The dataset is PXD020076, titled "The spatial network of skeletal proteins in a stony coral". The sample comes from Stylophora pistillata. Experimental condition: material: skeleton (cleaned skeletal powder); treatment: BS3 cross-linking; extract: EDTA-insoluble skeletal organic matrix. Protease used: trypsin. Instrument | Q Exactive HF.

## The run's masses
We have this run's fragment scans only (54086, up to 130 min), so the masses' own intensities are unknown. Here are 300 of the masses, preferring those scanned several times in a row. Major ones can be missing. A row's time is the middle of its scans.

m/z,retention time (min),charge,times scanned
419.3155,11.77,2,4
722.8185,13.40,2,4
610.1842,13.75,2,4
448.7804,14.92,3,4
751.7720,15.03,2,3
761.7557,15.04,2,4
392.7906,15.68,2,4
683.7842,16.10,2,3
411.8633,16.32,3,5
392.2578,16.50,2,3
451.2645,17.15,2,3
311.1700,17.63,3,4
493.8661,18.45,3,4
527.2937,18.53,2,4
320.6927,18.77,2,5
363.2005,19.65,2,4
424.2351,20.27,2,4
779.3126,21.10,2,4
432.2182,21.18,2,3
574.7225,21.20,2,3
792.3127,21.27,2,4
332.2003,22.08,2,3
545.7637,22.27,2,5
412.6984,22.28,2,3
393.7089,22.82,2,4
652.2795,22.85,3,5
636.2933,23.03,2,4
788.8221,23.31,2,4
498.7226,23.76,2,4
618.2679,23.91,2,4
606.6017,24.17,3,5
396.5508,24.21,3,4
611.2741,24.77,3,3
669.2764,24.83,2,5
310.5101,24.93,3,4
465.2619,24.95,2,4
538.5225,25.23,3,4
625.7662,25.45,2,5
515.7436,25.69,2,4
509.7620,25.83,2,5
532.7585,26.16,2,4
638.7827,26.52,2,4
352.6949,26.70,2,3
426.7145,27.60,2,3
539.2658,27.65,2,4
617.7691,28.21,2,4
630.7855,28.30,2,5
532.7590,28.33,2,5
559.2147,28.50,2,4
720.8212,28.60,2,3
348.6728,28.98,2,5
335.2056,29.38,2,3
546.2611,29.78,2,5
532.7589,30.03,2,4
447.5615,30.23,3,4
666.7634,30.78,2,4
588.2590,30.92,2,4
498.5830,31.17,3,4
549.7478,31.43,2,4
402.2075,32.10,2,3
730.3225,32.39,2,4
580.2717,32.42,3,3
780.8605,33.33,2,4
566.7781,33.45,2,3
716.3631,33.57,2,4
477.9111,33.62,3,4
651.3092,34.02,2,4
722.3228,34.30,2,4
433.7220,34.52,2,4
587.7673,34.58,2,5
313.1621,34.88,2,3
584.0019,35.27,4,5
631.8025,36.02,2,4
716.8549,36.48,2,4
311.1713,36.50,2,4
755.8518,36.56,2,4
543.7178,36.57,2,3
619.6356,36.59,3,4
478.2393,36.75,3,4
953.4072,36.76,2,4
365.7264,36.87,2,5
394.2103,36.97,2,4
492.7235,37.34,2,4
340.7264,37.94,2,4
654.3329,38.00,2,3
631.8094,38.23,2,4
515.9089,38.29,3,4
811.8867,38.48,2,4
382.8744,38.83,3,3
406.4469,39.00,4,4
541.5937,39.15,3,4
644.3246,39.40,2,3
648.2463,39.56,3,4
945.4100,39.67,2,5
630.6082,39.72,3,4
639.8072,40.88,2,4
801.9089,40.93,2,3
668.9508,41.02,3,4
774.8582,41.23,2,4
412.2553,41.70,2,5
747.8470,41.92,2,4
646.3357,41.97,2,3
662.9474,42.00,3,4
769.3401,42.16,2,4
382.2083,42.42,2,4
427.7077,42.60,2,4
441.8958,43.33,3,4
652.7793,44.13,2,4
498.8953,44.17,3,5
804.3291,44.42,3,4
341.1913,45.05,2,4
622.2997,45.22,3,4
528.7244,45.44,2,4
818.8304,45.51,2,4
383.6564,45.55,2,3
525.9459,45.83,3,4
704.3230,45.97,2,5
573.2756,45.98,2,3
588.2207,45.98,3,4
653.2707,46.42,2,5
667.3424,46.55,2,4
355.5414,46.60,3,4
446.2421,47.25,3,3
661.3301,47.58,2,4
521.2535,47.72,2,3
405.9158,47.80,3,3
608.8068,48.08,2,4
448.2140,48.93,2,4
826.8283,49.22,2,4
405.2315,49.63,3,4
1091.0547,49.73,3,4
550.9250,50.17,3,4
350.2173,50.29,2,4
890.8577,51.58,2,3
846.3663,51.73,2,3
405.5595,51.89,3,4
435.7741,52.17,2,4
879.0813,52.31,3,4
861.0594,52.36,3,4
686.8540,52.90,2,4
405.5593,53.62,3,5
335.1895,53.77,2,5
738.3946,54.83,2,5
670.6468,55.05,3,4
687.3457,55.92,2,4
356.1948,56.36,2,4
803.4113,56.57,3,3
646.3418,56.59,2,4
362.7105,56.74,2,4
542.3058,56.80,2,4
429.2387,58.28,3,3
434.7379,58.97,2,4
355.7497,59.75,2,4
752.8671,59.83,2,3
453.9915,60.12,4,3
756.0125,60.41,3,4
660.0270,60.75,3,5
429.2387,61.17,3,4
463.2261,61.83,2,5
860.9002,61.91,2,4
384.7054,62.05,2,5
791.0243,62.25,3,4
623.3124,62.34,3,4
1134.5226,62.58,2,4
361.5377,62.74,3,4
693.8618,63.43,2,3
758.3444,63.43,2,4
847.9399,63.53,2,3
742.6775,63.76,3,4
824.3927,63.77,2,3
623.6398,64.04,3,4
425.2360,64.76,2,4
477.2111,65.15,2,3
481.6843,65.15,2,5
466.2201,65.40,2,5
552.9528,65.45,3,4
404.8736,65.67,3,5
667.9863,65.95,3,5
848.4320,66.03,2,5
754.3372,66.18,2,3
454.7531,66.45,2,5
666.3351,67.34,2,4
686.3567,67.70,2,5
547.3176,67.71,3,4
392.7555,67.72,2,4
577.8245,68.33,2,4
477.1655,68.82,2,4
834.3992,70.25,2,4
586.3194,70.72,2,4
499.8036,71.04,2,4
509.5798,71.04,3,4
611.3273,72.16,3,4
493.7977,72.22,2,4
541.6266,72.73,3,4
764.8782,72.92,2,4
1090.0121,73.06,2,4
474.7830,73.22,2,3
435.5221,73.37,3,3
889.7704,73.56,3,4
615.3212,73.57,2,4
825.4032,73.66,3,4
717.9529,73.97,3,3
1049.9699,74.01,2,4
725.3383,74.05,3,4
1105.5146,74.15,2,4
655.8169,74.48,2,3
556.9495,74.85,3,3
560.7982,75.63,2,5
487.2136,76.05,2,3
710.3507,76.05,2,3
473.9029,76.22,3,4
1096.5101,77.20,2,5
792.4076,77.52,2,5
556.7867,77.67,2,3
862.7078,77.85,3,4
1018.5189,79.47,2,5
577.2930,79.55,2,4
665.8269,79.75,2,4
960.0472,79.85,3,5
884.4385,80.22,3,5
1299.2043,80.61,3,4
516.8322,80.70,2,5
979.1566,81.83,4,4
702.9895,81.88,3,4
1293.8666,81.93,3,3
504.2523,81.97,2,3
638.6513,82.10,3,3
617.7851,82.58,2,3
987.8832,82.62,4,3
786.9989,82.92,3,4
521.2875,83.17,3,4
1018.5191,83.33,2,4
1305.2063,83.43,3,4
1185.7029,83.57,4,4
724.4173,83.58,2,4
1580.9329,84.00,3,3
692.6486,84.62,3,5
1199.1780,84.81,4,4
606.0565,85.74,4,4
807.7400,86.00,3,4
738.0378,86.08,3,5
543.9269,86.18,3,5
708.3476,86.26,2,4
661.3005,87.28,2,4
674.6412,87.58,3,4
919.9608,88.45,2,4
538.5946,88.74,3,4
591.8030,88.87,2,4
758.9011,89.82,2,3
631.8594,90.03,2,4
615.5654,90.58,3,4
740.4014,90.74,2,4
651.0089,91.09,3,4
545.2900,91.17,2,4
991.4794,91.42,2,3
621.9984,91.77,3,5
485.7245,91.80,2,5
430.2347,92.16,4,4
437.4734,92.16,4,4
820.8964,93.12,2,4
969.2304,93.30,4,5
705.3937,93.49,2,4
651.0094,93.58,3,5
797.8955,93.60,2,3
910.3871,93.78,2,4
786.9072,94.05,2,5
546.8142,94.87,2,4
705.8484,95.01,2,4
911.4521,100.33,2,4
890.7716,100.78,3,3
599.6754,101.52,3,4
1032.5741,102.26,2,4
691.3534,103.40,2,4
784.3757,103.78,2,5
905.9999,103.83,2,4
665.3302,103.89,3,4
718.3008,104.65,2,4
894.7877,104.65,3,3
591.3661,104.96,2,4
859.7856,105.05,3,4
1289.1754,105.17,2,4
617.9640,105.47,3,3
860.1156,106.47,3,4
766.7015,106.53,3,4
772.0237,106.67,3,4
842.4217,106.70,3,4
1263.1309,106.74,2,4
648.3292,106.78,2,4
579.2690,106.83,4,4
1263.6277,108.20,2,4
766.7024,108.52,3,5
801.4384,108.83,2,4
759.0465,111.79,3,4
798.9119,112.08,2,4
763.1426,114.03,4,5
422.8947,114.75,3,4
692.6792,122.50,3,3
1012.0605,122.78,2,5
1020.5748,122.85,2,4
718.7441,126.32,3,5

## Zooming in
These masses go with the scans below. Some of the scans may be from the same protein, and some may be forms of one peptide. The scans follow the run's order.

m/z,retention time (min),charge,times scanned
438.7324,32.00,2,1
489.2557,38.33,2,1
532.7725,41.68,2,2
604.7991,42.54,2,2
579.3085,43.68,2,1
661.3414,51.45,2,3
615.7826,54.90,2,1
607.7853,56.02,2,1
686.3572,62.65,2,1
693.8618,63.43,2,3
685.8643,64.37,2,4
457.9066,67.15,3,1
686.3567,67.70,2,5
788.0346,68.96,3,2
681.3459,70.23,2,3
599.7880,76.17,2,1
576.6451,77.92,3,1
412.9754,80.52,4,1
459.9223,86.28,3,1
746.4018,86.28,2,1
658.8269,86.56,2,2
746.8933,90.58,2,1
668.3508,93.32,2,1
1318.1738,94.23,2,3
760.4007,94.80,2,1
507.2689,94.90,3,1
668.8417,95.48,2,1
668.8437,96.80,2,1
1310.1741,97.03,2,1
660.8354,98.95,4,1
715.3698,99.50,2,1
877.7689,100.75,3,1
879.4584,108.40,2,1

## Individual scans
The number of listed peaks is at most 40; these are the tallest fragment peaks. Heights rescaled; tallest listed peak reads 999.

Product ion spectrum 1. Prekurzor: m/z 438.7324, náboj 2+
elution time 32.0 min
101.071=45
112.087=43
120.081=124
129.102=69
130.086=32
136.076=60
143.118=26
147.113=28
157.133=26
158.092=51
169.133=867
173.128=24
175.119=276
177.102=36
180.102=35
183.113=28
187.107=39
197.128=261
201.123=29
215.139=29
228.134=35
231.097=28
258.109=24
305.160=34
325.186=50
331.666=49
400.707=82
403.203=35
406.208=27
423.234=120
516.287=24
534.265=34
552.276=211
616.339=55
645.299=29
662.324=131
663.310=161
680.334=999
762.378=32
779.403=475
Top hit: PVQETFR (near certain)
Protein: Transmembrane protease serine 9 (TMPRSS9, A0A2B4SA38)
Fragment assignments: imm Q (101.07) | imm R-NH3 (112.09) | imm F (120.08) | y1-NH3 (158.09) | a2 (169.13) | y1 (175.12) | b2 (197.13) | int. VQ (228.13) | int. ET (231.10) | int. QE (258.11) | y2-NH3 (305.16) | b3 (325.19) | y5-H2O++ (331.67) | y3-NH3 (406.21) | y3 (423.23) | y4-H2O (534.27) | y4 (552.28) | y5-H2O (662.32) | y5-NH3 (663.31) | y5 (680.33) | y6-NH3 (762.38) | y6 (779.40)

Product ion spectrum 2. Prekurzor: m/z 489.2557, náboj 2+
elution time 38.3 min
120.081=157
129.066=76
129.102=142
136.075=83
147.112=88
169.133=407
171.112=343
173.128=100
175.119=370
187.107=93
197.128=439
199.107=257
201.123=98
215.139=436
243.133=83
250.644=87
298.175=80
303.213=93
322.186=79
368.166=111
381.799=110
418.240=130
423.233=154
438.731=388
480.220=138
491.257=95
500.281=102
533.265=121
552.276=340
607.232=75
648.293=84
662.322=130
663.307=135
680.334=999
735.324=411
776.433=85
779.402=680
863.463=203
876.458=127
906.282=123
Against scan 1, this peptide measures about 101.05 Da heavier. Recurring here: that scan's y1, y3, y4, y5 and y6. Shifted by that mass: scan 1's b2 to 298.18 (b3 here).
Top hit: TPVQETFR (near certain)
Protein: Transmembrane protease serine 9 (TMPRSS9, A0A2B4SA38)
Fragment assignments: imm F (120.08) | int. PV-CO (169.13) | a2 (171.11) | y1 (175.12) | int. PV (197.13) | b2 (199.11) | b3 (298.18) | y2 (322.19) | y3 (423.23) | y7++ (438.73) | y4 (552.28) | y5-H2O (662.32) | y5-NH3 (663.31) | y5 (680.33) | y6 (779.40) | y7 (876.46)

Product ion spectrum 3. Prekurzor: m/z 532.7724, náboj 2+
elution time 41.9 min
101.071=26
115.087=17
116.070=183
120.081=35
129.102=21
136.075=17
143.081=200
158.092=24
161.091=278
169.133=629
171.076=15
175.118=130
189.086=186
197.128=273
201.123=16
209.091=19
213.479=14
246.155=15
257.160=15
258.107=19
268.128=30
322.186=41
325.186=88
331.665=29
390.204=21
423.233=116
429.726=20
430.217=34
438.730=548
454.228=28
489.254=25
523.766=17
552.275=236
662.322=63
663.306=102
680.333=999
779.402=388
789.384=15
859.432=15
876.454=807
Compared with scan 2, this peptide measures about 87.03 Da heavier. Shared peaks include scan 2's y1, y2, y3, y4, y5, y6, y7 and y7++.
Top hit: STPVQETFR (near certain)
Protein: Transmembrane protease serine 9 (TMPRSS9, A0A2B4SA38)
Fragment assignments: imm Q (101.07) | imm F (120.08) | y1-NH3 (158.09) | a2 (161.09) | int. PV-CO (169.13) | b2-H2O (171.08) | y1 (175.12) | b2 (189.09) | int. PV (197.13) | int. QE (258.11) | b3-H2O (268.13) | y2 (322.19) | int. PVQ (325.19) | y5-H2O++ (331.67) | y6++ (390.20) | y3 (423.23) | y7-H2O++ (429.73) | y7-NH3++ (430.22) | y7++ (438.73) | int. PVQE (454.23) | y8++ (489.25) | precursor-H2O++ (523.77) | y4 (552.28) | y5-H2O (662.32) | y5-NH3 (663.31) | y5 (680.33) | y6 (779.40) | y7-NH3 (859.43) | y7 (876.45)

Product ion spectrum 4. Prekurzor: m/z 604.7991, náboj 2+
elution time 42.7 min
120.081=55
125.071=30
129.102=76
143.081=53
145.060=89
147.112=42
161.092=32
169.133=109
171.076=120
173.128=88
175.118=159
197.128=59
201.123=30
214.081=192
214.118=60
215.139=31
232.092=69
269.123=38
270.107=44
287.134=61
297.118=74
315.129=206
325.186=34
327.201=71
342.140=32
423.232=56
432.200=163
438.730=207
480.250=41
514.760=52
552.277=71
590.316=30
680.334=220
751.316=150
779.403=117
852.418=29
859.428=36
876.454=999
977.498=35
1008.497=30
Relative to scan 3, this peptide measures about 144.05 Da heavier. The peaks in common include scan 3's y1, y3, y4, y5, y6, y7 and y7++.
Top hit: SGSTPVQETFR (near certain)
Protein: Transmembrane protease serine 9 (TMPRSS9, A0A2B4SA38)
Fragment assignments: imm F (120.08) | b2 (145.06) | int. PV-CO (169.13) | y1 (175.12) | int. PV (197.13) | b3-H2O (214.08) | b3 (232.09) | b4-H2O (315.13) | int. PVQ (325.19) | y3 (423.23) | y7++ (438.73) | y8-H2O++ (480.25) | y4 (552.28) | y5 (680.33) | y6 (779.40) | y7-NH3 (859.43) | y7 (876.45) | y8 (977.50)

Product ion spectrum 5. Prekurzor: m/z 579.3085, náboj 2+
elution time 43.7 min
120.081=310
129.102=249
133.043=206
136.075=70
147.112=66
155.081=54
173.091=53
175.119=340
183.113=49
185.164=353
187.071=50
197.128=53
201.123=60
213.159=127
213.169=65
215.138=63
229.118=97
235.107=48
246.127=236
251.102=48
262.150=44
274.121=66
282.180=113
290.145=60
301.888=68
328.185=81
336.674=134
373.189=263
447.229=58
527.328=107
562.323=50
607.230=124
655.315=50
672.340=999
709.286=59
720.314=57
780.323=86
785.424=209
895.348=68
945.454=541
Top hit: LVC(cam)LPQQGSR (near certain)
Protein: Transmembrane protease serine 9 (TMPRSS9, A0A2B4SA38)
Fragment assignments: imm C(cam) (133.04) | y1 (175.12) | a2 (185.16) | b2 (213.16) | int. C(cam)L-CO (246.13) | y2 (262.15) | int. C(cam)L (274.12) | y6++ (336.67) | b3 (373.19) | y4 (447.23) | y6-NH3 (655.32) | y6 (672.34) | y7 (785.42) | y8 (945.45)

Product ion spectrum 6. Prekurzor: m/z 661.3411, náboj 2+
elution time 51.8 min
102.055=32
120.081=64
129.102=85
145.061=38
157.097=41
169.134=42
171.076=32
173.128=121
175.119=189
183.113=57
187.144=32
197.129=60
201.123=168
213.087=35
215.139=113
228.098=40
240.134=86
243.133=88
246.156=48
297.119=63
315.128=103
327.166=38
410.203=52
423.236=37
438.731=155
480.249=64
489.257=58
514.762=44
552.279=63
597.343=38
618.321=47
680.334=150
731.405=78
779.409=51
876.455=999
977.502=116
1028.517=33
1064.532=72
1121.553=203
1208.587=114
Compared with scan 4, this peptide measures about 113.08 Da heavier. The peaks in common include scan 4's y1, y3, y4, y5, y6, y7, y7++ and y8.
Top hit: LSGSTPVQETFR (near certain)
Protein: Transmembrane protease serine 9 (TMPRSS9, A0A2B4SA38)
Fragment assignments: imm E (102.06) | imm F (120.08) | int. SG (145.06) | int. PV-CO (169.13) | a2 (173.13) | y1 (175.12) | b2-H2O (183.11) | int. PV (197.13) | b2 (201.12) | b3-H2O (240.13) | b4-H2O (327.17) | y3 (423.24) | y7++ (438.73) | y8-H2O++ (480.25) | y8++ (489.26) | y4 (552.28) | y5 (680.33) | y6 (779.41) | y7 (876.46) | y8 (977.50) | y9 (1064.53) | y10 (1121.55) | y11 (1208.59)

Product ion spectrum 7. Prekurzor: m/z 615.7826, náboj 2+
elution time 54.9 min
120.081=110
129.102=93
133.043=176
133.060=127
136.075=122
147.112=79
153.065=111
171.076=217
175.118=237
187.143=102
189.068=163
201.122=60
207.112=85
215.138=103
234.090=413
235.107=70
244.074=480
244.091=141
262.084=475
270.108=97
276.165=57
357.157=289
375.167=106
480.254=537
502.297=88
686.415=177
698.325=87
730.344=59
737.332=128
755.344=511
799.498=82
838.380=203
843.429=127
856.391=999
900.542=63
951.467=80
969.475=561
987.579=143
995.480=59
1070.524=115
Top hit: C(cam)TITGW(diox)GFTR (very likely)
Protein: Transmembrane protease serine 9 (TMPRSS9, A0A2B4SA38)
Fragment assignments: imm F (120.08) | a1 (133.04) | y1 (175.12) | int. TI-CO (187.14) | int. TI (215.14) | a2 (234.09) | b2-H2O (244.07) | b2 (262.08) | y2 (276.17) | b3-H2O (357.16) | b3 (375.17) | y4 (480.25) | y5 (698.33) | y6-H2O (737.33) | y6 (755.34) | y7-H2O (838.38) | y7 (856.39) | y8-H2O (951.47) | y8 (969.48) | y9 (1070.52)

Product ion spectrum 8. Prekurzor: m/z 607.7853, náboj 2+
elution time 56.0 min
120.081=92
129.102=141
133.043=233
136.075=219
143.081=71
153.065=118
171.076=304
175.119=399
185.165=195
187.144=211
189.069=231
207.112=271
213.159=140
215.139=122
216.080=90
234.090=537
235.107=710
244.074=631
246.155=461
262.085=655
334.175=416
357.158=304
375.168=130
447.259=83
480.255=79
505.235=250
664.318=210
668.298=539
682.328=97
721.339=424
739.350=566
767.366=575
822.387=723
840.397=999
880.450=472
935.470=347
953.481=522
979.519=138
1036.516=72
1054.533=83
Relative to scan 7, this peptide measures about 15.99 Da lighter. Shared peaks include scan 7's b2, b3, y1 and y4. Moved by the same mass: that scan's y5 to 682.33, y6 to 739.35, y7 to 840.40, y8 to 953.48, y9 to 1054.53.
Top hit: C(cam)TITGW(ox)GFTR (very likely)
Protein: Transmembrane protease serine 9 (TMPRSS9, A0A2B4SA38)
Fragment assignments: imm F (120.08) | a1 (133.04) | y1 (175.12) | int. TI-CO (187.14) | int. TI (215.14) | a2 (234.09) | b2-H2O (244.07) | b2 (262.09) | b3-H2O (357.16) | b3 (375.17) | y4 (480.26) | y5-H2O (664.32) | y5 (682.33) | y6-H2O (721.34) | y6 (739.35) | y7-H2O (822.39) | y7 (840.40) | y8-H2O (935.47) | y8 (953.48) | y9-H2O (1036.52) | y9 (1054.53)

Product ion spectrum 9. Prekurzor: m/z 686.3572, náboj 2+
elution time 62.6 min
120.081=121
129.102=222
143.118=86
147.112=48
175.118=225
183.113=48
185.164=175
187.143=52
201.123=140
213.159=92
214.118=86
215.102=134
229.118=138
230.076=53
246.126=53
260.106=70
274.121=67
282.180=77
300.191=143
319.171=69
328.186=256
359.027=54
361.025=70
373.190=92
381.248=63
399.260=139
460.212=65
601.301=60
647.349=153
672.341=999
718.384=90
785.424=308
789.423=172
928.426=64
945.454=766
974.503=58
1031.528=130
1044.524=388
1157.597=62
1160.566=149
Compared with scan 5, the neutral mass is about 214.10 Da heavier. Shared peaks include that scan's y1, y6, y7 and y8.
Top hit: VN(deam)LVC(cam)LPQQGSR (near certain)
Protein: Transmembrane protease serine 9 (TMPRSS9, A0A2B4SA38)
Fragment assignments: y1 (175.12) | int. LV-CO (185.16) | int. N(deam)L-CO (201.12) | int. LV (213.16) | b2 (215.10) | int. N(deam)L (229.12) | int. C(cam)L-CO (246.13) | int. VC(cam) (260.11) | int. C(cam)L (274.12) | a3 (300.19) | y3 (319.17) | b3 (328.19) | int. LVC(cam) (373.19) | y6 (672.34) | y7 (785.42) | y8-NH3 (928.43) | y8 (945.45) | y9 (1044.52) | y10 (1157.60)

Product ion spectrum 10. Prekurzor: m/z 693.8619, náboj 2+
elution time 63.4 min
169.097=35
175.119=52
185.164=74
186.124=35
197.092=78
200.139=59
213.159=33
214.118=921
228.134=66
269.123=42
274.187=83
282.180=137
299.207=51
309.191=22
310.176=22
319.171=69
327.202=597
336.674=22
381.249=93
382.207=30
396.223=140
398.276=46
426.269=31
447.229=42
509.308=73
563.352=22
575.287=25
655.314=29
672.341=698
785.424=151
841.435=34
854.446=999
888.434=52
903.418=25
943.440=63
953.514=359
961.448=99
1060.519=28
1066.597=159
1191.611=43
Top hit: no confident match

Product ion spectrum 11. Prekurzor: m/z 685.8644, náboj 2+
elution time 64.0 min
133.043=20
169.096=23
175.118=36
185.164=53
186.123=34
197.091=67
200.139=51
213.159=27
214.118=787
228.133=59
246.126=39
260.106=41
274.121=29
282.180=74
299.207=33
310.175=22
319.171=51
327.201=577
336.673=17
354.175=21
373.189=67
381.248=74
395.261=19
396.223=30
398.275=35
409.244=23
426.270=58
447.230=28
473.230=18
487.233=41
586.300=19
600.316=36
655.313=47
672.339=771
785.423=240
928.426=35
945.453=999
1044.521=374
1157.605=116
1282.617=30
Relative to scan 9, this peptide measures about 0.99 Da lighter. The peaks in common include that scan's y1, y3, y6, y7, y8, y9 and y10. Moved by the same mass: that scan's b2 to 214.12, b3 to 327.20.
Top hit: VNLVC(cam)LPQQGSR (near certain)
Protein: Transmembrane protease serine 9 (TMPRSS9, A0A2B4SA38)
Fragment assignments: imm C(cam) (133.04) | y1 (175.12) | int. LV-CO (185.16) | a2 (186.12) | b2-NH3 (197.09) | int. NL-CO (200.14) | int. LV (213.16) | b2 (214.12) | int. NL (228.13) | int. C(cam)L-CO (246.13) | int. VC(cam) (260.11) | int. C(cam)L (274.12) | a3 (299.21) | b3-NH3 (310.18) | y3 (319.17) | b3 (327.20) | y6++ (336.67) | int. PQQ (354.18) | int. LVC(cam) (373.19) | a4 (398.28) | b4-NH3 (409.24) | b4 (426.27) | y4 (447.23) | y8++ (473.23) | int. NLVC(cam) (487.23) | b5 (586.30) | y6-NH3 (655.31) | y6 (672.34) | y7 (785.42) | y8-NH3 (928.43) | y8 (945.45) | y9 (1044.52) | y10 (1157.61)

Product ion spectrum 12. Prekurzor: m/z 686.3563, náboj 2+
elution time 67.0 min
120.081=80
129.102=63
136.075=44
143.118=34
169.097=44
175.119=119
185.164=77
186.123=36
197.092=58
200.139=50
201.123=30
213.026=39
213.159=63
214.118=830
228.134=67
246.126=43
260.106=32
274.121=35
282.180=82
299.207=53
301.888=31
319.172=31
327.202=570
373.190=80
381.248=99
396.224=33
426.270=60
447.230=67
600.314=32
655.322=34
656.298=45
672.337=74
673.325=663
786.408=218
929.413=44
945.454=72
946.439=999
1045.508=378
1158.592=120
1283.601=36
Relative to scan 11, this peptide measures about 0.98 Da heavier. Shared peaks include that scan's b2, b3, b4, y1, y3 and y4. Moved by the same mass: that scan's y6 to 673.33, y7 to 786.41, y8 to 946.44, y9 to 1045.51, y10 to 1158.59.
Top hit: VNLVC(cam)LPQ(deam)QGSR (very likely)
Protein: Transmembrane protease serine 9 (TMPRSS9, A0A2B4SA38)
Fragment assignments: y1 (175.12) | int. LV-CO (185.16) | a2 (186.12) | b2-NH3 (197.09) | int. NL-CO (200.14) | int. LV (213.16) | b2 (214.12) | int. NL (228.13) | int. C(cam)L-CO (246.13) | int. VC(cam) (260.11) | int. C(cam)L (274.12) | a3 (299.21) | y3 (319.17) | b3 (327.20) | int. LVC(cam) (373.19) | b4 (426.27) | y4 (447.23) | y6-NH3 (656.30) | y6 (673.33) | y7 (786.41) | y8-NH3 (929.41) | y8 (946.44) | y9 (1045.51) | y10 (1158.59)

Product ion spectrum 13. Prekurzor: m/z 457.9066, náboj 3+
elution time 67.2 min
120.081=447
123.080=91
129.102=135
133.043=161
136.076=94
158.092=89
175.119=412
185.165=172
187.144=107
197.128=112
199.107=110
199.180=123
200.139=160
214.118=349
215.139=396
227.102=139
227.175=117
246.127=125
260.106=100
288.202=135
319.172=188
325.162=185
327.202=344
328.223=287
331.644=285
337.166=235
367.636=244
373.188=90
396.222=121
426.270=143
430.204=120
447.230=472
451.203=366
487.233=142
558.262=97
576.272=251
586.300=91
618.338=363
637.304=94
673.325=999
The same neutral mass as scan 12, in a different charge state and at about the same time. The peaks in common include scan 12's b2, b3, b4, y1, y3, y4 and y6.
Top hit: VNLVC(cam)LPQ(deam)QGSR (near certain)
Protein: Transmembrane protease serine 9 (TMPRSS9, A0A2B4SA38)
Fragment assignments: imm C(cam) (133.04) | y1-NH3 (158.09) | y1 (175.12) | int. PQ(deam)-CO (199.11) | b2 (214.12) | int. PQ(deam) (227.10) | int. VC(cam) (260.11) | y3 (319.17) | b3 (327.20) | y6++ (337.17) | int. LVC(cam) (373.19) | b4 (426.27) | y4-NH3 (430.20) | y4 (447.23) | int. NLVC(cam) (487.23) | y5-H2O (558.26) | y5 (576.27) | b5 (586.30) | y6 (673.33)

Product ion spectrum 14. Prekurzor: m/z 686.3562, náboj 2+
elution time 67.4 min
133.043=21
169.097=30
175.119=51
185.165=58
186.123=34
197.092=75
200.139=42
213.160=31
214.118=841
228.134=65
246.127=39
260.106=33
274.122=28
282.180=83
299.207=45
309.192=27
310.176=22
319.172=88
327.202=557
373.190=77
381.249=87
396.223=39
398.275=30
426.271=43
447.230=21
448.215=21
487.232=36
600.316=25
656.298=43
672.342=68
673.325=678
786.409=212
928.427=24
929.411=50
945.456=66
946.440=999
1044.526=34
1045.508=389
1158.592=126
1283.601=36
The same neutral mass as scan 13, in a different charge state and at about the same time. A modification may sit on another residue here, which would move the fragments between the two sites. Recurring here: that scan's b2, b3, b4, y1, y3 and y6.
Top hit: VNLVC(cam)LPQQ(deam)GSR (toss-up); VNLVC(cam)LPQ(deam)QGSR (toss-up)
The fragments leave the site open.
Protein: Transmembrane protease serine 9 (TMPRSS9, A0A2B4SA38)
Fragment assignments, assuming the first: imm C(cam) (133.04) | y1 (175.12) | int. LV-CO (185.17) | a2 (186.12) | b2-NH3 (197.09) | int. NL-CO (200.14) | int. LV (213.16) | b2 (214.12) | int. NL (228.13) | int. C(cam)L-CO (246.13) | int. VC(cam) (260.11) | int. C(cam)L (274.12) | a3 (299.21) | b3-H2O (309.19) | b3-NH3 (310.18) | y3 (319.17) | b3 (327.20) | int. LVC(cam) (373.19) | a4 (398.28) | b4 (426.27) | y4 (448.22) | int. NLVC(cam) (487.23) | y6-NH3 (656.30) | y6 (673.33) | y7 (786.41) | y8-H2O (928.43) | y8-NH3 (929.41) | y8 (946.44) | y9 (1045.51) | y10 (1158.59)

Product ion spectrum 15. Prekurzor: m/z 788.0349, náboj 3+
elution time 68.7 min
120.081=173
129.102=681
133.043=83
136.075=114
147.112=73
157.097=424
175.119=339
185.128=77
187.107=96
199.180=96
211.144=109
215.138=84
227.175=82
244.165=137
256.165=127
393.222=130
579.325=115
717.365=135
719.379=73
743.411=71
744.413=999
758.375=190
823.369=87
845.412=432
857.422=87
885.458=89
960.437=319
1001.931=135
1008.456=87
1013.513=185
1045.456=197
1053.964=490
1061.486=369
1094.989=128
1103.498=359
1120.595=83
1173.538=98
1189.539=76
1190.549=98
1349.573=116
Top hit: GVTSWRPTQC(cam)Q(deam)TDSYTVFAR at M+1 (likely); GVTSWRPTQC(cam)QTDSYTVFAR at M+2 (long shot)
The 1 Da shift has two readings: isotope or deamidation.
Protein: Transmembrane protease serine 9 (TMPRSS9, A0A2B4SA38), if the peptide is right
Fragment assignments, assuming the first: imm F (120.08) | a2 (129.10) | imm C(cam) (133.04) | imm Y (136.08) | b2 (157.10) | y1 (175.12) | y3 (393.22) | b8 (885.46) | b9 (1013.51) | b10 (1173.54)

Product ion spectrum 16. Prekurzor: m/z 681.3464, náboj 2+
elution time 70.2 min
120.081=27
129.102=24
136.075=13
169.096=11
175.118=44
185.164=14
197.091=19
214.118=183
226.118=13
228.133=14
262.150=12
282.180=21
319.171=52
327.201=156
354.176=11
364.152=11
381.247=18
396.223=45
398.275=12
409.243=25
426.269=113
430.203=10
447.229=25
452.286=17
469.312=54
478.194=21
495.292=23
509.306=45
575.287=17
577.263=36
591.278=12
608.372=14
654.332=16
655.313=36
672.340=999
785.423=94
Relative to scan 11, this peptide measures about 9.04 Da lighter. The peaks in common include scan 11's b2, b3, b4, y1, y3, y4, y6 and y7. Moved by the same mass: scan 11's b5 to 577.26.
Top hit: VNLVC(triox)LPQQGSR (very likely)
Protein: Transmembrane protease serine 9 (TMPRSS9, A0A2B4SA38)
Fragment assignments: y1 (175.12) | b2-NH3 (197.09) | b2 (214.12) | int. PQ (226.12) | int. NL (228.13) | y2 (262.15) | y3 (319.17) | b3 (327.20) | int. PQQ (354.18) | int. LVC(triox) (364.15) | a4 (398.28) | b4-NH3 (409.24) | b4 (426.27) | y4-NH3 (430.20) | y4 (447.23) | int. NLVC(triox) (478.19) | y5 (575.29) | b5 (577.26) | y6-H2O (654.33) | y6-NH3 (655.31) | y6 (672.34) | y7 (785.42)

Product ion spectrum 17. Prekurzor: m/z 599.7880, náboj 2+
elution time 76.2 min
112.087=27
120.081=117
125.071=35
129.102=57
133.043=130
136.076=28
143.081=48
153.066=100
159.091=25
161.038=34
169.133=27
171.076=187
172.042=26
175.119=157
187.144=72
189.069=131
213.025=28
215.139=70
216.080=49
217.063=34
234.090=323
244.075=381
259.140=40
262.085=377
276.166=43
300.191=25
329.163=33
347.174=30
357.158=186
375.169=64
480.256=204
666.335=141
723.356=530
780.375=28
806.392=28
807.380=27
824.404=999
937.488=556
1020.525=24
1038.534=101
Against scan 8, the neutral mass is about 15.99 Da lighter. Recurring here: that scan's b2, b3, y1 and y4. Moved by the same mass: scan 8's y5 to 666.34, y6 to 723.36, y7 to 824.40, y8 to 937.49, y9 to 1038.53.
Top hit: C(cam)TITGWGFTR (near certain)
Protein: Transmembrane protease serine 9 (TMPRSS9, A0A2B4SA38)
Fragment assignments: imm R-NH3 (112.09) | imm F (120.08) | a1 (133.04) | imm W (159.09) | y1 (175.12) | int. TI-CO (187.14) | int. TI (215.14) | a2 (234.09) | b2-H2O (244.08) | y2-NH3 (259.14) | b2 (262.09) | y2 (276.17) | a3 (347.17) | b3-H2O (357.16) | b3 (375.17) | y4 (480.26) | y5 (666.34) | y6 (723.36) | y7-H2O (806.39) | y7-NH3 (807.38) | y7 (824.40) | y8 (937.49) | y9-H2O (1020.53) | y9 (1038.53)

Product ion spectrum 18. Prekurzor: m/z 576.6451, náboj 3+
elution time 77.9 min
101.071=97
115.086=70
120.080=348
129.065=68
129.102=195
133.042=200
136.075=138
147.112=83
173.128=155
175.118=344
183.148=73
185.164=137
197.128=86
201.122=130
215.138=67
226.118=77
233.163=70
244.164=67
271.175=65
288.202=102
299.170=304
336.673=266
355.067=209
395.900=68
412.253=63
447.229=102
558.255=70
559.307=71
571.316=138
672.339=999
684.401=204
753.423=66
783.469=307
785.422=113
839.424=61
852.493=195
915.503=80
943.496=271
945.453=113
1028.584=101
Compared with scan 9, the neutral mass is about 356.21 Da heavier. Shared peaks include that scan's y1, y6, y7 and y8. Moved by the same mass: that scan's b2 to 571.32 (b5 here), b3 to 684.40 (b6 here).
Top hit: SLRVN(deam)LVC(cam)LPQQGSR (very likely)
Protein: Transmembrane protease serine 9 (TMPRSS9, A0A2B4SA38)
Fragment assignments: imm Q (101.07) | imm C(cam) (133.04) | a2 (173.13) | y1 (175.12) | b2 (201.12) | int. PQ (226.12) | y6++ (336.67) | y4 (447.23) | y5-NH3 (558.26) | b5 (571.32) | y6 (672.34) | b6 (684.40) | b7 (783.47) | y7 (785.42) | a8 (915.50) | b8 (943.50) | y8 (945.45)

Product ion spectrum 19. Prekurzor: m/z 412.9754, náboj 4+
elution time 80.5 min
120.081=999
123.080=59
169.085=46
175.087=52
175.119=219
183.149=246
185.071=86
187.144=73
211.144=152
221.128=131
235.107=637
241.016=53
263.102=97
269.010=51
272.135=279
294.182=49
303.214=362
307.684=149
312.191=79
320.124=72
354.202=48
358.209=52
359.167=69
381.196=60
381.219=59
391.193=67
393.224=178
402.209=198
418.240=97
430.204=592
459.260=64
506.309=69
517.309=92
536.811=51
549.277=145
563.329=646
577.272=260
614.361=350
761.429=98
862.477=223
Top hit: RN(deam)SAFPLTFPVDKR (very likely)
Protein: Transmembrane protease serine 9 (TMPRSS9, A0A2B4SA38)
Fragment assignments: imm F (120.08) | y1 (175.12) | int. PL-CO (183.15) | int. PL (211.14) | b2 (272.14) | int. PLT-H2O (294.18) | y2 (303.21) | y5++ (307.68) | int. PLT (312.19) | y9+++ (358.21) | b3 (359.17) | y6++ (381.22) | a4 (402.21) | y3 (418.24) | b4 (430.20) | int. FPLT (459.26) | y4 (517.31) | y9++ (536.81) | a5 (549.28) | b5 (577.27) | y5 (614.36) | y6 (761.43) | y7 (862.48)

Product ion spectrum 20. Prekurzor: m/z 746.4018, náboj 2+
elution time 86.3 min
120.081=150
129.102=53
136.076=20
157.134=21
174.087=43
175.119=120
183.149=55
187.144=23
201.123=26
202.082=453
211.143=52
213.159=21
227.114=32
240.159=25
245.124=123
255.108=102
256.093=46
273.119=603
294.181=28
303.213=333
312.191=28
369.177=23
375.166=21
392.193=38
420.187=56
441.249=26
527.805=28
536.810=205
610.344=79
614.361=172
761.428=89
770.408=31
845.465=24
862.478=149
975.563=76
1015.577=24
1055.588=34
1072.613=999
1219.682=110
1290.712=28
Compared with scan 19, the neutral mass is about 157.08 Da lighter. Shared peaks include that scan's y1, y2, y5, y6, y7 and y9++. Shifted by that mass: scan 19's b3 to 202.08 (b2 here), b4 to 273.12 (b3 here), b5 to 420.19 (b4 here).
Top hit: NSAFPLTFPVDKR (near certain)
Protein: Transmembrane protease serine 9 (TMPRSS9, A0A2B4SA38)
Fragment assignments: imm F (120.08) | a2 (174.09) | y1 (175.12) | int. PL-CO (183.15) | b2 (202.08) | int. PL (211.14) | a3 (245.12) | b3-H2O (255.11) | b3-NH3 (256.09) | b3 (273.12) | int. PLT-H2O (294.18) | y2 (303.21) | int. PLT (312.19) | a4 (392.19) | b4 (420.19) | y9-H2O++ (527.81) | y9++ (536.81) | y10++ (610.34) | y5 (614.36) | y6 (761.43) | y7 (862.48) | y8 (975.56) | y9-NH3 (1055.59) | y9 (1072.61) | y10 (1219.68) | y11 (1290.71)

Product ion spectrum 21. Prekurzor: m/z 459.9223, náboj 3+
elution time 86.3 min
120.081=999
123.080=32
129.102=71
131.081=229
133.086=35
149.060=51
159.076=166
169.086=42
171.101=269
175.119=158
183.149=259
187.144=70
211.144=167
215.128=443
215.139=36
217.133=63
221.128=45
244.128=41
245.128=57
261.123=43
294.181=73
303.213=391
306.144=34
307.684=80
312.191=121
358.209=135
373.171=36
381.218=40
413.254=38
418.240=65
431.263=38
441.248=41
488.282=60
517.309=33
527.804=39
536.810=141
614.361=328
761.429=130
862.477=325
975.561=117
Relative to scan 20, this peptide measures about 114.04 Da lighter. Recurring here: that scan's y1, y2, y5, y6, y7, y8 and y9++. Shifted by that mass: scan 20's b3 to 159.08 (b2 here), b4 to 306.14 (b3 here).
Top hit: SAFPLTFPVDKR (near certain)
Protein: Transmembrane protease serine 9 (TMPRSS9, A0A2B4SA38)
Fragment assignments: imm F (120.08) | a2 (131.08) | b2 (159.08) | y1 (175.12) | int. PL-CO (183.15) | int. LT-CO (187.14) | int. PL (211.14) | int. LT (215.14) | int. FP-CO (217.13) | int. DK (244.13) | int. FP (245.13) | int. PLT-H2O (294.18) | y2 (303.21) | b3 (306.14) | y5++ (307.68) | int. PLT (312.19) | y9+++ (358.21) | y6++ (381.22) | y3 (418.24) | y8++ (488.28) | y4 (517.31) | y9-H2O++ (527.80) | y9++ (536.81) | y5 (614.36) | y6 (761.43) | y7 (862.48) | y8 (975.56)

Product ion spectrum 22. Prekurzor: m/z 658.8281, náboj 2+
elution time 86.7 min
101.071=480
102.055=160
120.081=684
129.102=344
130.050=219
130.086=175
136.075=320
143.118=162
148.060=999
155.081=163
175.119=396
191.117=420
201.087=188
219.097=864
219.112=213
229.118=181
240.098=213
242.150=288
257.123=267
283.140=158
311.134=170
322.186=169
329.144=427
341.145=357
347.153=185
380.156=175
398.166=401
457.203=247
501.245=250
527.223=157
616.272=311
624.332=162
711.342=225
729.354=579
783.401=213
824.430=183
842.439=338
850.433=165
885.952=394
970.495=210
Top hit: AFGPGADILQQAE (near certain)
Protein: Transmembrane protease serine 9 (TMPRSS9, A0A2B4SA38)
Fragment assignments: imm Q (101.07) | imm E (102.06) | imm F (120.08) | y1-H2O (130.05) | y1 (148.06) | int. GP (155.08) | a2 (191.12) | y2-H2O (201.09) | y2 (219.10) | b2 (219.11) | int. DI (229.12) | int. LQ (242.15) | int. QQ (257.12) | int. GPGA (283.14) | y3-H2O (329.14) | int. PGAD (341.15) | y3 (347.15) | y4-H2O (457.20) | b6 (501.25) | b7 (616.27) | b8-H2O (711.34) | b8 (729.35) | b9-H2O (824.43) | b9 (842.44) | b10 (970.50)

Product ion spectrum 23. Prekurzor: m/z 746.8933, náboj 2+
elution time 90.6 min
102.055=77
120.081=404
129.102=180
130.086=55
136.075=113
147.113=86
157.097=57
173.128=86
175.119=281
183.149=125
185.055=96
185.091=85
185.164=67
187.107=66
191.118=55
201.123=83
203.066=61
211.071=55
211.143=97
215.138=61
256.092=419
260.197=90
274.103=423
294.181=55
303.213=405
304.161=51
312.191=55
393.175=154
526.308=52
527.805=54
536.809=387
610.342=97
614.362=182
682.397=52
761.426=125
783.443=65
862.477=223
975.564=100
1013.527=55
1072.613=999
Compared with scan 20, this peptide measures about 0.98 Da heavier. The peaks in common include scan 20's y2, y5, y6, y7, y8, y9, y9++ and y10++. Moved by the same mass: scan 20's b2 to 203.07, b3 to 274.10.
Top hit: N(deam)SAFPLTFPVDKR (near certain)
Protein: Transmembrane protease serine 9 (TMPRSS9, A0A2B4SA38)
Fragment assignments: imm F (120.08) | y1 (175.12) | int. PL-CO (183.15) | b2-H2O (185.06) | b2 (203.07) | int. PL (211.14) | int. LT (215.14) | b3-H2O (256.09) | b3 (274.10) | int. PLT-H2O (294.18) | y2 (303.21) | int. PLT (312.19) | y9-H2O++ (527.81) | y9++ (536.81) | y10++ (610.34) | y5 (614.36) | y6 (761.43) | y7 (862.48) | y8 (975.56) | y9 (1072.61)

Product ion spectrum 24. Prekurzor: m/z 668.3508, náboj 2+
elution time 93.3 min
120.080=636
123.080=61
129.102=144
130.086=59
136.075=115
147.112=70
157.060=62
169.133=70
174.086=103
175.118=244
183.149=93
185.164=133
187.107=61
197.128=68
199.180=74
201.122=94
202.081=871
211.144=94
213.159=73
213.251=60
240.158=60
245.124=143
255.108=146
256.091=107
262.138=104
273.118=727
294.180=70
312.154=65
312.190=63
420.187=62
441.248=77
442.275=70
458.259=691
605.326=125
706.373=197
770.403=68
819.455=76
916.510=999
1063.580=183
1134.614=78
Against scan 20, this peptide measures about 156.10 Da lighter. The peaks in common include scan 20's b2, b3 and b4. Moved by the same mass: scan 20's y2 to 147.11 (y1 here), y5 to 458.26 (y4 here), y6 to 605.33 (y5 here), y7 to 706.37 (y6 here), y8 to 819.46 (y7 here).
Top hit: NSAFPLTFPVDK (near certain)
Protein: Transmembrane protease serine 9 (TMPRSS9, A0A2B4SA38)
Fragment assignments: imm F (120.08) | y1-H2O (129.10) | y1-NH3 (130.09) | y1 (147.11) | int. PV-CO (169.13) | a2 (174.09) | int. PL-CO (183.15) | int. PV (197.13) | b2 (202.08) | int. PL (211.14) | a3 (245.12) | b3-H2O (255.11) | b3-NH3 (256.09) | y2 (262.14) | b3 (273.12) | int. PLT-H2O (294.18) | int. PVD (312.15) | int. PLT (312.19) | b4 (420.19) | y4 (458.26) | y5 (605.33) | y6 (706.37) | y7 (819.46) | y8 (916.51) | y9 (1063.58) | y10 (1134.61)

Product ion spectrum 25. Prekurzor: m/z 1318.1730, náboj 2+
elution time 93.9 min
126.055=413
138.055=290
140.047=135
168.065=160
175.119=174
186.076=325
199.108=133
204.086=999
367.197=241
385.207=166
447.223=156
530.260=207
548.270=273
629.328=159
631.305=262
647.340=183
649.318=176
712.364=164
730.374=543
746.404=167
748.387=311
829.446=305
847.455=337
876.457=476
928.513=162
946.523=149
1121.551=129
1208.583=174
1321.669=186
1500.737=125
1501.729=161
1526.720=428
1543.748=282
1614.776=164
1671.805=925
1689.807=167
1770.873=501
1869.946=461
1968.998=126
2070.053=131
Relative to scan 6, the neutral mass is about 1313.66 Da heavier. Shared peaks include that scan's y1, y7, y10 and y11.
Top hit: TPSVYTVVVGAH(ox)SLSGSTPVQETFR (likely)
Protein: Transmembrane protease serine 9 (TMPRSS9, A0A2B4SA38), if the peptide is right
Fragment assignments: y1 (175.12) | b2 (199.11) | b4-H2O (367.20) | b4 (385.21) | int. PSVY (447.22) | b5-H2O (530.26) | b5 (548.27) | b6-H2O (631.31) | int. PSVYTV (647.34) | b6 (649.32) | b7-H2O (730.37) | b7 (748.39) | b8-H2O (829.45) | b8 (847.46) | y7 (876.46) | b9-H2O (928.51) | b9 (946.52) | y10 (1121.55) | y11 (1208.58) | y12 (1321.67) | y14-H2O (1543.75) | y15-H2O (1614.78) | y16-H2O (1671.81) | y16 (1689.81) | y17-H2O (1770.87) | y18-H2O (1869.95) | y19-H2O (1969.00) | y20-H2O (2070.05)

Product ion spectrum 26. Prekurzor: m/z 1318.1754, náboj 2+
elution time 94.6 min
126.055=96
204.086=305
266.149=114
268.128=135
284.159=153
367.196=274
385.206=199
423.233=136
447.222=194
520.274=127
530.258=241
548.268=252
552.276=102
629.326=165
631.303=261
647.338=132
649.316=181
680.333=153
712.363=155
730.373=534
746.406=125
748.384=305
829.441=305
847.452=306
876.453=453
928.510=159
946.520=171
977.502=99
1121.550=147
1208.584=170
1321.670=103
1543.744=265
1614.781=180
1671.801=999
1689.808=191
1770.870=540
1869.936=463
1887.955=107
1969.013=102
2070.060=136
Against scan 6, the neutral mass is about 1313.67 Da heavier. Recurring here: scan 6's y3, y4, y5, y7, y8, y10 and y11.
Top hit: TPSVYTVVVGAH(ox)SLSGSTPVQETFR (likely)
Protein: Transmembrane protease serine 9 (TMPRSS9, A0A2B4SA38), if the peptide is right
Fragment assignments: int. PSV-H2O (266.15) | b3-H2O (268.13) | int. PSV (284.16) | b4-H2O (367.20) | b4 (385.21) | y3 (423.23) | int. PSVY (447.22) | a5 (520.27) | b5-H2O (530.26) | b5 (548.27) | y4 (552.28) | b6-H2O (631.30) | int. PSVYTV (647.34) | b6 (649.32) | y5 (680.33) | b7-H2O (730.37) | b7 (748.38) | b8-H2O (829.44) | b8 (847.45) | y7 (876.45) | b9-H2O (928.51) | b9 (946.52) | y8 (977.50) | y10 (1121.55) | y11 (1208.58) | y12 (1321.67) | y14-H2O (1543.74) | y15-H2O (1614.78) | y16-H2O (1671.80) | y16 (1689.81) | y17-H2O (1770.87) | y18-H2O (1869.94) | y18 (1887.96) | y19-H2O (1969.01) | y20-H2O (2070.06)

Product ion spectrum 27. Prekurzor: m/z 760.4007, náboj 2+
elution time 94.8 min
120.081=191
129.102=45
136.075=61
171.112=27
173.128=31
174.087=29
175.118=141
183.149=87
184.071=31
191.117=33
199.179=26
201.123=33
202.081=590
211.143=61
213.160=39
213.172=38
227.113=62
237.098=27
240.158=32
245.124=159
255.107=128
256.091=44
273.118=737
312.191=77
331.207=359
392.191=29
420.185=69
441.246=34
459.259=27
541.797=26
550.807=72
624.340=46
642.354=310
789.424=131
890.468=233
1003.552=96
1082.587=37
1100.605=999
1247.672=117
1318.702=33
Against scan 20, the neutral mass is about 28.00 Da heavier. Recurring here: scan 20's b2, b3, b4 and y1. Moved by the same mass: that scan's y2 to 331.21, y5 to 642.35, y6 to 789.42, y7 to 890.47, y8 to 1003.55.
Top hit: NSAFPLTFPVDK(fo)R (very likely)
Protein: Transmembrane protease serine 9 (TMPRSS9, A0A2B4SA38)
Fragment assignments: imm F (120.08) | a2 (174.09) | y1 (175.12) | int. PL-CO (183.15) | b2-H2O (184.07) | b2 (202.08) | int. PL (211.14) | a3 (245.12) | b3-H2O (255.11) | b3-NH3 (256.09) | b3 (273.12) | int. PLT (312.19) | y2 (331.21) | a4 (392.19) | b4 (420.19) | int. FPLT (459.26) | y9-H2O++ (541.80) | y9++ (550.81) | y10++ (624.34) | y5 (642.35) | y6 (789.42) | y7 (890.47) | y8 (1003.55) | y9-H2O (1082.59) | y9 (1100.61) | y10 (1247.67) | y11 (1318.70)

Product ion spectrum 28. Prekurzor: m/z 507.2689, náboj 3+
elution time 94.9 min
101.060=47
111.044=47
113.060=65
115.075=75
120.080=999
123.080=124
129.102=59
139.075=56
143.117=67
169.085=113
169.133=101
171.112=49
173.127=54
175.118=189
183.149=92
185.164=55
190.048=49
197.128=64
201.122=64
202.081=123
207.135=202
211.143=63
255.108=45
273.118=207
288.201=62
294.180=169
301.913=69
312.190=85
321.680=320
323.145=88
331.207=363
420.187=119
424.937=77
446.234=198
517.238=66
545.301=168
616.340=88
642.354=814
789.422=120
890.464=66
Same neutral mass as scan 27, in a different charge state and at about the same time. Recurring here: that scan's b2, b3, b4, y1, y2, y5, y6 and y7.
Top hit: NSAFPLTFPVDK(fo)R (very likely)
Protein: Transmembrane protease serine 9 (TMPRSS9, A0A2B4SA38)
Fragment assignments: imm F (120.08) | int. PV-CO (169.13) | y1 (175.12) | int. PL-CO (183.15) | int. PV (197.13) | b2 (202.08) | int. PL (211.14) | b3-H2O (255.11) | b3 (273.12) | int. PLT-H2O (294.18) | int. PLT (312.19) | y5++ (321.68) | y2 (331.21) | b4 (420.19) | y3 (446.23) | b5 (517.24) | y4 (545.30) | y5 (642.35) | y6 (789.42) | y7 (890.46)

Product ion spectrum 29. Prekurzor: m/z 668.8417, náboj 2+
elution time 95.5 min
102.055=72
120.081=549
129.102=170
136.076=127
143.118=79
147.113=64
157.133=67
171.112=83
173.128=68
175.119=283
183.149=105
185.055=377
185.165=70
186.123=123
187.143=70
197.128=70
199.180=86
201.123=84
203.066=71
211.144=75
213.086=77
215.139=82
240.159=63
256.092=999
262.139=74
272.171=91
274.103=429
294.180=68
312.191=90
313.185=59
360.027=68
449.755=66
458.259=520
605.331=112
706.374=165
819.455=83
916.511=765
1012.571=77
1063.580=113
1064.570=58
Compared with scan 24, the neutral mass is about 0.98 Da heavier. The peaks in common include that scan's y1, y2, y4, y5, y6, y7, y8 and y9. Moved by the same mass: scan 24's b2 to 203.07, b3 to 274.10.
Top hit: N(deam)SAFPLTFPVDK (near certain)
Protein: Transmembrane protease serine 9 (TMPRSS9, A0A2B4SA38)
Fragment assignments: imm F (120.08) | y1-H2O (129.10) | y1 (147.11) | int. PL-CO (183.15) | b2-H2O (185.06) | int. LT-CO (187.14) | int. PV (197.13) | b2 (203.07) | int. PL (211.14) | int. LT (215.14) | b3-H2O (256.09) | y2 (262.14) | b3 (274.10) | int. PLT-H2O (294.18) | int. PLT (312.19) | y8-H2O++ (449.76) | y4 (458.26) | y5 (605.33) | y6 (706.37) | y7 (819.46) | y8 (916.51) | y9 (1063.58)

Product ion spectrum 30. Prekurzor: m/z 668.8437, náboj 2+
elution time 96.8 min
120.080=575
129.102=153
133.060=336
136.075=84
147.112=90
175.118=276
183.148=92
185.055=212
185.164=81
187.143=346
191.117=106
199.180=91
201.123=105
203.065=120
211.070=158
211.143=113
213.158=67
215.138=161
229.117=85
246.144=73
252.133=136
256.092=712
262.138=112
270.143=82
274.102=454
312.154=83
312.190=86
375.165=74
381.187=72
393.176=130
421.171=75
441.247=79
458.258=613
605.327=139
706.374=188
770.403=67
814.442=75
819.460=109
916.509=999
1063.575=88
The same precursor as scan 29. Shared peaks include that scan's y1, y2, y4, y5, y6, y7, y8 and y9.
Top hit: N(deam)SAFPLTFPVDK (near certain)
Protein: Transmembrane protease serine 9 (TMPRSS9, A0A2B4SA38)
Fragment assignments: imm F (120.08) | y1-H2O (129.10) | y1 (147.11) | int. PL-CO (183.15) | b2-H2O (185.06) | int. LT-CO (187.14) | b2 (203.07) | int. PL (211.14) | int. LT (215.14) | b3-H2O (256.09) | y2 (262.14) | b3 (274.10) | int. PVD (312.15) | int. PLT (312.19) | a4 (393.18) | b4 (421.17) | y4 (458.26) | y5 (605.33) | y6 (706.37) | y7 (819.46) | y8 (916.51) | y9 (1063.58)

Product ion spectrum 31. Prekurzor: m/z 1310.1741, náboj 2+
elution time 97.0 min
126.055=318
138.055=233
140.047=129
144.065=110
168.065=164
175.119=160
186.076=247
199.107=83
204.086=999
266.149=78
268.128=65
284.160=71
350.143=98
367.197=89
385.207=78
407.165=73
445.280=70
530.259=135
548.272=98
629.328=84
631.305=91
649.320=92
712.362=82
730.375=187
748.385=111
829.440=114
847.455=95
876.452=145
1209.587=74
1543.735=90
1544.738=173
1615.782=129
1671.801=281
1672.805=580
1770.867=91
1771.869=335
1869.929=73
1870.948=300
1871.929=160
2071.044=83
Compared with scan 2, this peptide measures about 1641.84 Da heavier. The peaks in common include scan 2's b2, y1 and y7.
Top hit: TPSVYTVVVGAHSLSGSTPVQETFR (very likely)
Protein: Transmembrane protease serine 9 (TMPRSS9, A0A2B4SA38)
Fragment assignments: y1 (175.12) | b2 (199.11) | int. PSV-H2O (266.15) | b3-H2O (268.13) | int. PSV (284.16) | b4-H2O (367.20) | b4 (385.21) | b5-H2O (530.26) | b5 (548.27) | b6-H2O (631.31) | b6 (649.32) | b7-H2O (730.38) | b7 (748.39) | b8-H2O (829.44) | b8 (847.46) | y7 (876.45)

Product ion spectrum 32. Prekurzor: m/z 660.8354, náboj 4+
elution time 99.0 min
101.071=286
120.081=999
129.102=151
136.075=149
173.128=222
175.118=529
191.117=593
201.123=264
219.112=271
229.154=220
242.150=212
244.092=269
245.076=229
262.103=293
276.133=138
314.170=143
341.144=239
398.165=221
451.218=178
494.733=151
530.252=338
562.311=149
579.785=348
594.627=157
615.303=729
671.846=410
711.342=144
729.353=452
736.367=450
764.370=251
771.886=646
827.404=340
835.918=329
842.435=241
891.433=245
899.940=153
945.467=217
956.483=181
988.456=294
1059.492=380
Against scan 22, the neutral mass is about 1323.67 Da heavier. Shared peaks include scan 22's b2, b8 and b9.
Top hit: AFGPGADILQQAELAVASHSDC(cam)VKR (near certain)
Protein: Transmembrane protease serine 9 (TMPRSS9, A0A2B4SA38)
Fragment assignments: imm Q (101.07) | imm F (120.08) | y1 (175.12) | a2 (191.12) | b2 (219.11) | int. LQ (242.15) | int. GAD (244.09) | b3 (276.13) | int. AEL (314.17) | int. PGAD (341.14) | y7++ (451.22) | y8++ (494.73) | y9++ (530.25) | y4 (562.31) | y10++ (579.79) | y11++ (615.30) | y12++ (671.85) | b8-H2O (711.34) | b8 (729.35) | y13++ (736.37) | y6 (764.37) | y14++ (771.89) | y15-NH3++ (827.40) | y15++ (835.92) | b9 (842.44) | y16-NH3++ (891.43) | y16++ (899.94) | y17++ (956.48) | y8 (988.46) | y9 (1059.49)

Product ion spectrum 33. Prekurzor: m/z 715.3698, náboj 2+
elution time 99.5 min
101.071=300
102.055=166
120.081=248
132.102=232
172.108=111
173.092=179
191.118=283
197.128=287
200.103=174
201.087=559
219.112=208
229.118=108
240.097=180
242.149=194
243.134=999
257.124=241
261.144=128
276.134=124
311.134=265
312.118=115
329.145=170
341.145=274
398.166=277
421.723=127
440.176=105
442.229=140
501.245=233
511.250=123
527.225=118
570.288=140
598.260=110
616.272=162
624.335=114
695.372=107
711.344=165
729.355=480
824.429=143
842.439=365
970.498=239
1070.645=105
Compared with scan 22, this peptide measures about 113.08 Da heavier. Recurring here: scan 22's b2, b6, b7, b8, b9 and b10. Shifted by that mass: that scan's y1 to 261.14 (y2 here).
Top hit: AFGPGADILQQAEL (near certain)
Protein: Transmembrane protease serine 9 (TMPRSS9, A0A2B4SA38)
Fragment assignments: imm Q (101.07) | imm E (102.06) | imm F (120.08) | y1 (132.10) | int. QA-CO (172.11) | int. AE-CO (173.09) | a2 (191.12) | int. QA (200.10) | int. AE (201.09) | b2 (219.11) | int. DI (229.12) | int. LQ (242.15) | y2-H2O (243.13) | int. QQ (257.12) | y2 (261.14) | b3 (276.13) | int. QAE-H2O (311.13) | int. QAE (329.15) | int. PGAD (341.15) | y4-H2O (442.23) | b6 (501.25) | y5-H2O (570.29) | b7-H2O (598.26) | b7 (616.27) | b8-H2O (711.34) | b8 (729.36) | b9-H2O (824.43) | b9 (842.44) | b10 (970.50)

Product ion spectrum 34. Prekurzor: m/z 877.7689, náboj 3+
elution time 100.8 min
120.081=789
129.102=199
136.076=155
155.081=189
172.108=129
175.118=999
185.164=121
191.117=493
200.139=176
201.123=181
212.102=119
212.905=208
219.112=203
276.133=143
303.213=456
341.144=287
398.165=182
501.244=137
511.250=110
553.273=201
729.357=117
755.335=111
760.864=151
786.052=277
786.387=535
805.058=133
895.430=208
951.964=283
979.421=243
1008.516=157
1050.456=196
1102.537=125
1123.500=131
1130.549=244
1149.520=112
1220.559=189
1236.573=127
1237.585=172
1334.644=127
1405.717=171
Compared with scan 32, the neutral mass is about 9.03 Da lighter. Recurring here: that scan's b2, b3, b8 and y1. Shifted by that mass, divided by the ion's charge: scan 32's y4 to 553.27, y6 to 755.34, y8 to 979.42, y9 to 1050.46, y16++ to 895.43.
Top hit: AFGPGADILQQAELAVASHSDC(triox)VKR (very likely)
Protein: Transmembrane protease serine 9 (TMPRSS9, A0A2B4SA38)
Fragment assignments: imm F (120.08) | int. GP (155.08) | y1 (175.12) | a2 (191.12) | int. GPG (212.10) | b2 (219.11) | b3 (276.13) | y2 (303.21) | int. PGAD (341.14) | b6 (501.24) | y4 (553.27) | b8 (729.36) | y6 (755.34) | y22+++ (786.05) | y22+++ M+1 (786.39) | y23+++ (805.06) | y16++ (895.43) | y17++ (951.96) | y8 (979.42) | y18++ (1008.52) | y9 (1050.46) | y10 (1149.52) | y11 (1220.56)

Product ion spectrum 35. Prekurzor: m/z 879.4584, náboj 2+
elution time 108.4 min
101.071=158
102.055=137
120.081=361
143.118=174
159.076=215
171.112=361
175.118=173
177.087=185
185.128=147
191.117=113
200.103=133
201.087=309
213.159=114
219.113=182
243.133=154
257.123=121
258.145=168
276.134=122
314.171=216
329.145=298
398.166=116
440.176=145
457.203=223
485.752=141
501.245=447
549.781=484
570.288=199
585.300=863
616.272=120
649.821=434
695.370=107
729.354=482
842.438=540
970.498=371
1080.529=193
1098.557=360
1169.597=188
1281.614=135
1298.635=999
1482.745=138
Compared with scan 33, the neutral mass is about 328.18 Da heavier. The peaks in common include scan 33's b2, b3, b6, b7, b8, b9 and b10.
Top hit: AFGPGADILQQAELAVAS (near certain)
Protein: Transmembrane protease serine 9 (TMPRSS9, A0A2B4SA38)
Fragment assignments: imm Q (101.07) | imm E (102.06) | imm F (120.08) | int. AV-CO (143.12) | y2-H2O (159.08) | int. AV (171.11) | y2 (177.09) | int. LA (185.13) | a2 (191.12) | int. QA (200.10) | int. AE (201.09) | b2 (219.11) | int. EL (243.13) | int. QQ (257.12) | y3-H2O (258.15) | b3 (276.13) | int. AEL (314.17) | int. QAE (329.15) | int. QQAE (457.20) | b6 (501.25) | b7 (616.27) | b8 (729.35) | b9 (842.44) | b10 (970.50) | b11 (1098.56) | b12 (1169.60) | b13-NH3 (1281.61) | b13 (1298.64) | b15 (1482.75)

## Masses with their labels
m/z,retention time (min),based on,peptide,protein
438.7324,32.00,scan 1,PVQETFR,TMPRSS9
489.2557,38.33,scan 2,TPVQETFR,TMPRSS9
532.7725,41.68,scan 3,STPVQETFR,TMPRSS9
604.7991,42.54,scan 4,SGSTPVQETFR,TMPRSS9
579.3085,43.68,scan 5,LVC(cam)LPQQGSR,TMPRSS9
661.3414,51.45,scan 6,LSGSTPVQETFR,TMPRSS9
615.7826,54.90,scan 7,C(cam)TITGW(diox)GFTR,TMPRSS9
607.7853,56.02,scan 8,C(cam)TITGW(ox)GFTR,TMPRSS9
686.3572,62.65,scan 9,VN(deam)LVC(cam)LPQQGSR,TMPRSS9
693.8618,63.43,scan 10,unknown,-
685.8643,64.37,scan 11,VNLVC(cam)LPQQGSR,TMPRSS9
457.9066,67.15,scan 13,VNLVC(cam)LPQ(deam)QGSR,TMPRSS9
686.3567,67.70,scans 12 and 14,VNLVC(cam)LPQ(deam)QGSR,TMPRSS9
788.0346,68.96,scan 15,GVTSWRPTQC(cam)Q(deam)TDSYTVFAR at M+1 (uncertain),"TMPRSS9, if the peptide is right"
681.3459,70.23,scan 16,VNLVC(triox)LPQQGSR,TMPRSS9
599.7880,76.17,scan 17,C(cam)TITGWGFTR,TMPRSS9
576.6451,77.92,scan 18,SLRVN(deam)LVC(cam)LPQQGSR,TMPRSS9
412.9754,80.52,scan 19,RN(deam)SAFPLTFPVDKR,TMPRSS9
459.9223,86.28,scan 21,SAFPLTFPVDKR,TMPRSS9
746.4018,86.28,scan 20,NSAFPLTFPVDKR,TMPRSS9
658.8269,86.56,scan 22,AFGPGADILQQAE,TMPRSS9
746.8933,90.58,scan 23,N(deam)SAFPLTFPVDKR,TMPRSS9
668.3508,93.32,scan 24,NSAFPLTFPVDK,TMPRSS9
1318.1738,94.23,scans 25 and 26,TPSVYTVVVGAH(ox)SLSGSTPVQETFR (uncertain),"TMPRSS9, if the peptide is right"
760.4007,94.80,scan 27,NSAFPLTFPVDK(fo)R,TMPRSS9
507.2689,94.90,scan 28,NSAFPLTFPVDK(fo)R,TMPRSS9
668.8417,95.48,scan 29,N(deam)SAFPLTFPVDK,TMPRSS9
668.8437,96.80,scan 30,N(deam)SAFPLTFPVDK,TMPRSS9
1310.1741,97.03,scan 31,TPSVYTVVVGAHSLSGSTPVQETFR,TMPRSS9
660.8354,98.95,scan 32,AFGPGADILQQAELAVASHSDC(cam)VKR,TMPRSS9
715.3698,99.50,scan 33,AFGPGADILQQAEL,TMPRSS9
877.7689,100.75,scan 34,AFGPGADILQQAELAVASHSDC(triox)VKR,TMPRSS9
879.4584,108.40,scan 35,AFGPGADILQQAELAVAS,TMPRSS9

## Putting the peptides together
- Scans 1, 2, 3, 4, 5, 6, 7, 8, 9, 11, 12, 13, 14, 16, 17, 18, 19, 20, 21, 22, 23, 24, 27, 28, 29, 30, 31, 32, 33, 34 and 35: 18 peptides of Transmembrane protease serine 9 (TMPRSS9, A0A2B4SA38). These scans cover residues 406-430, 461-475, 482-491, 516-529 and 729-753 of its 789 residues. Scans 15, 25 and 26 may belong here too.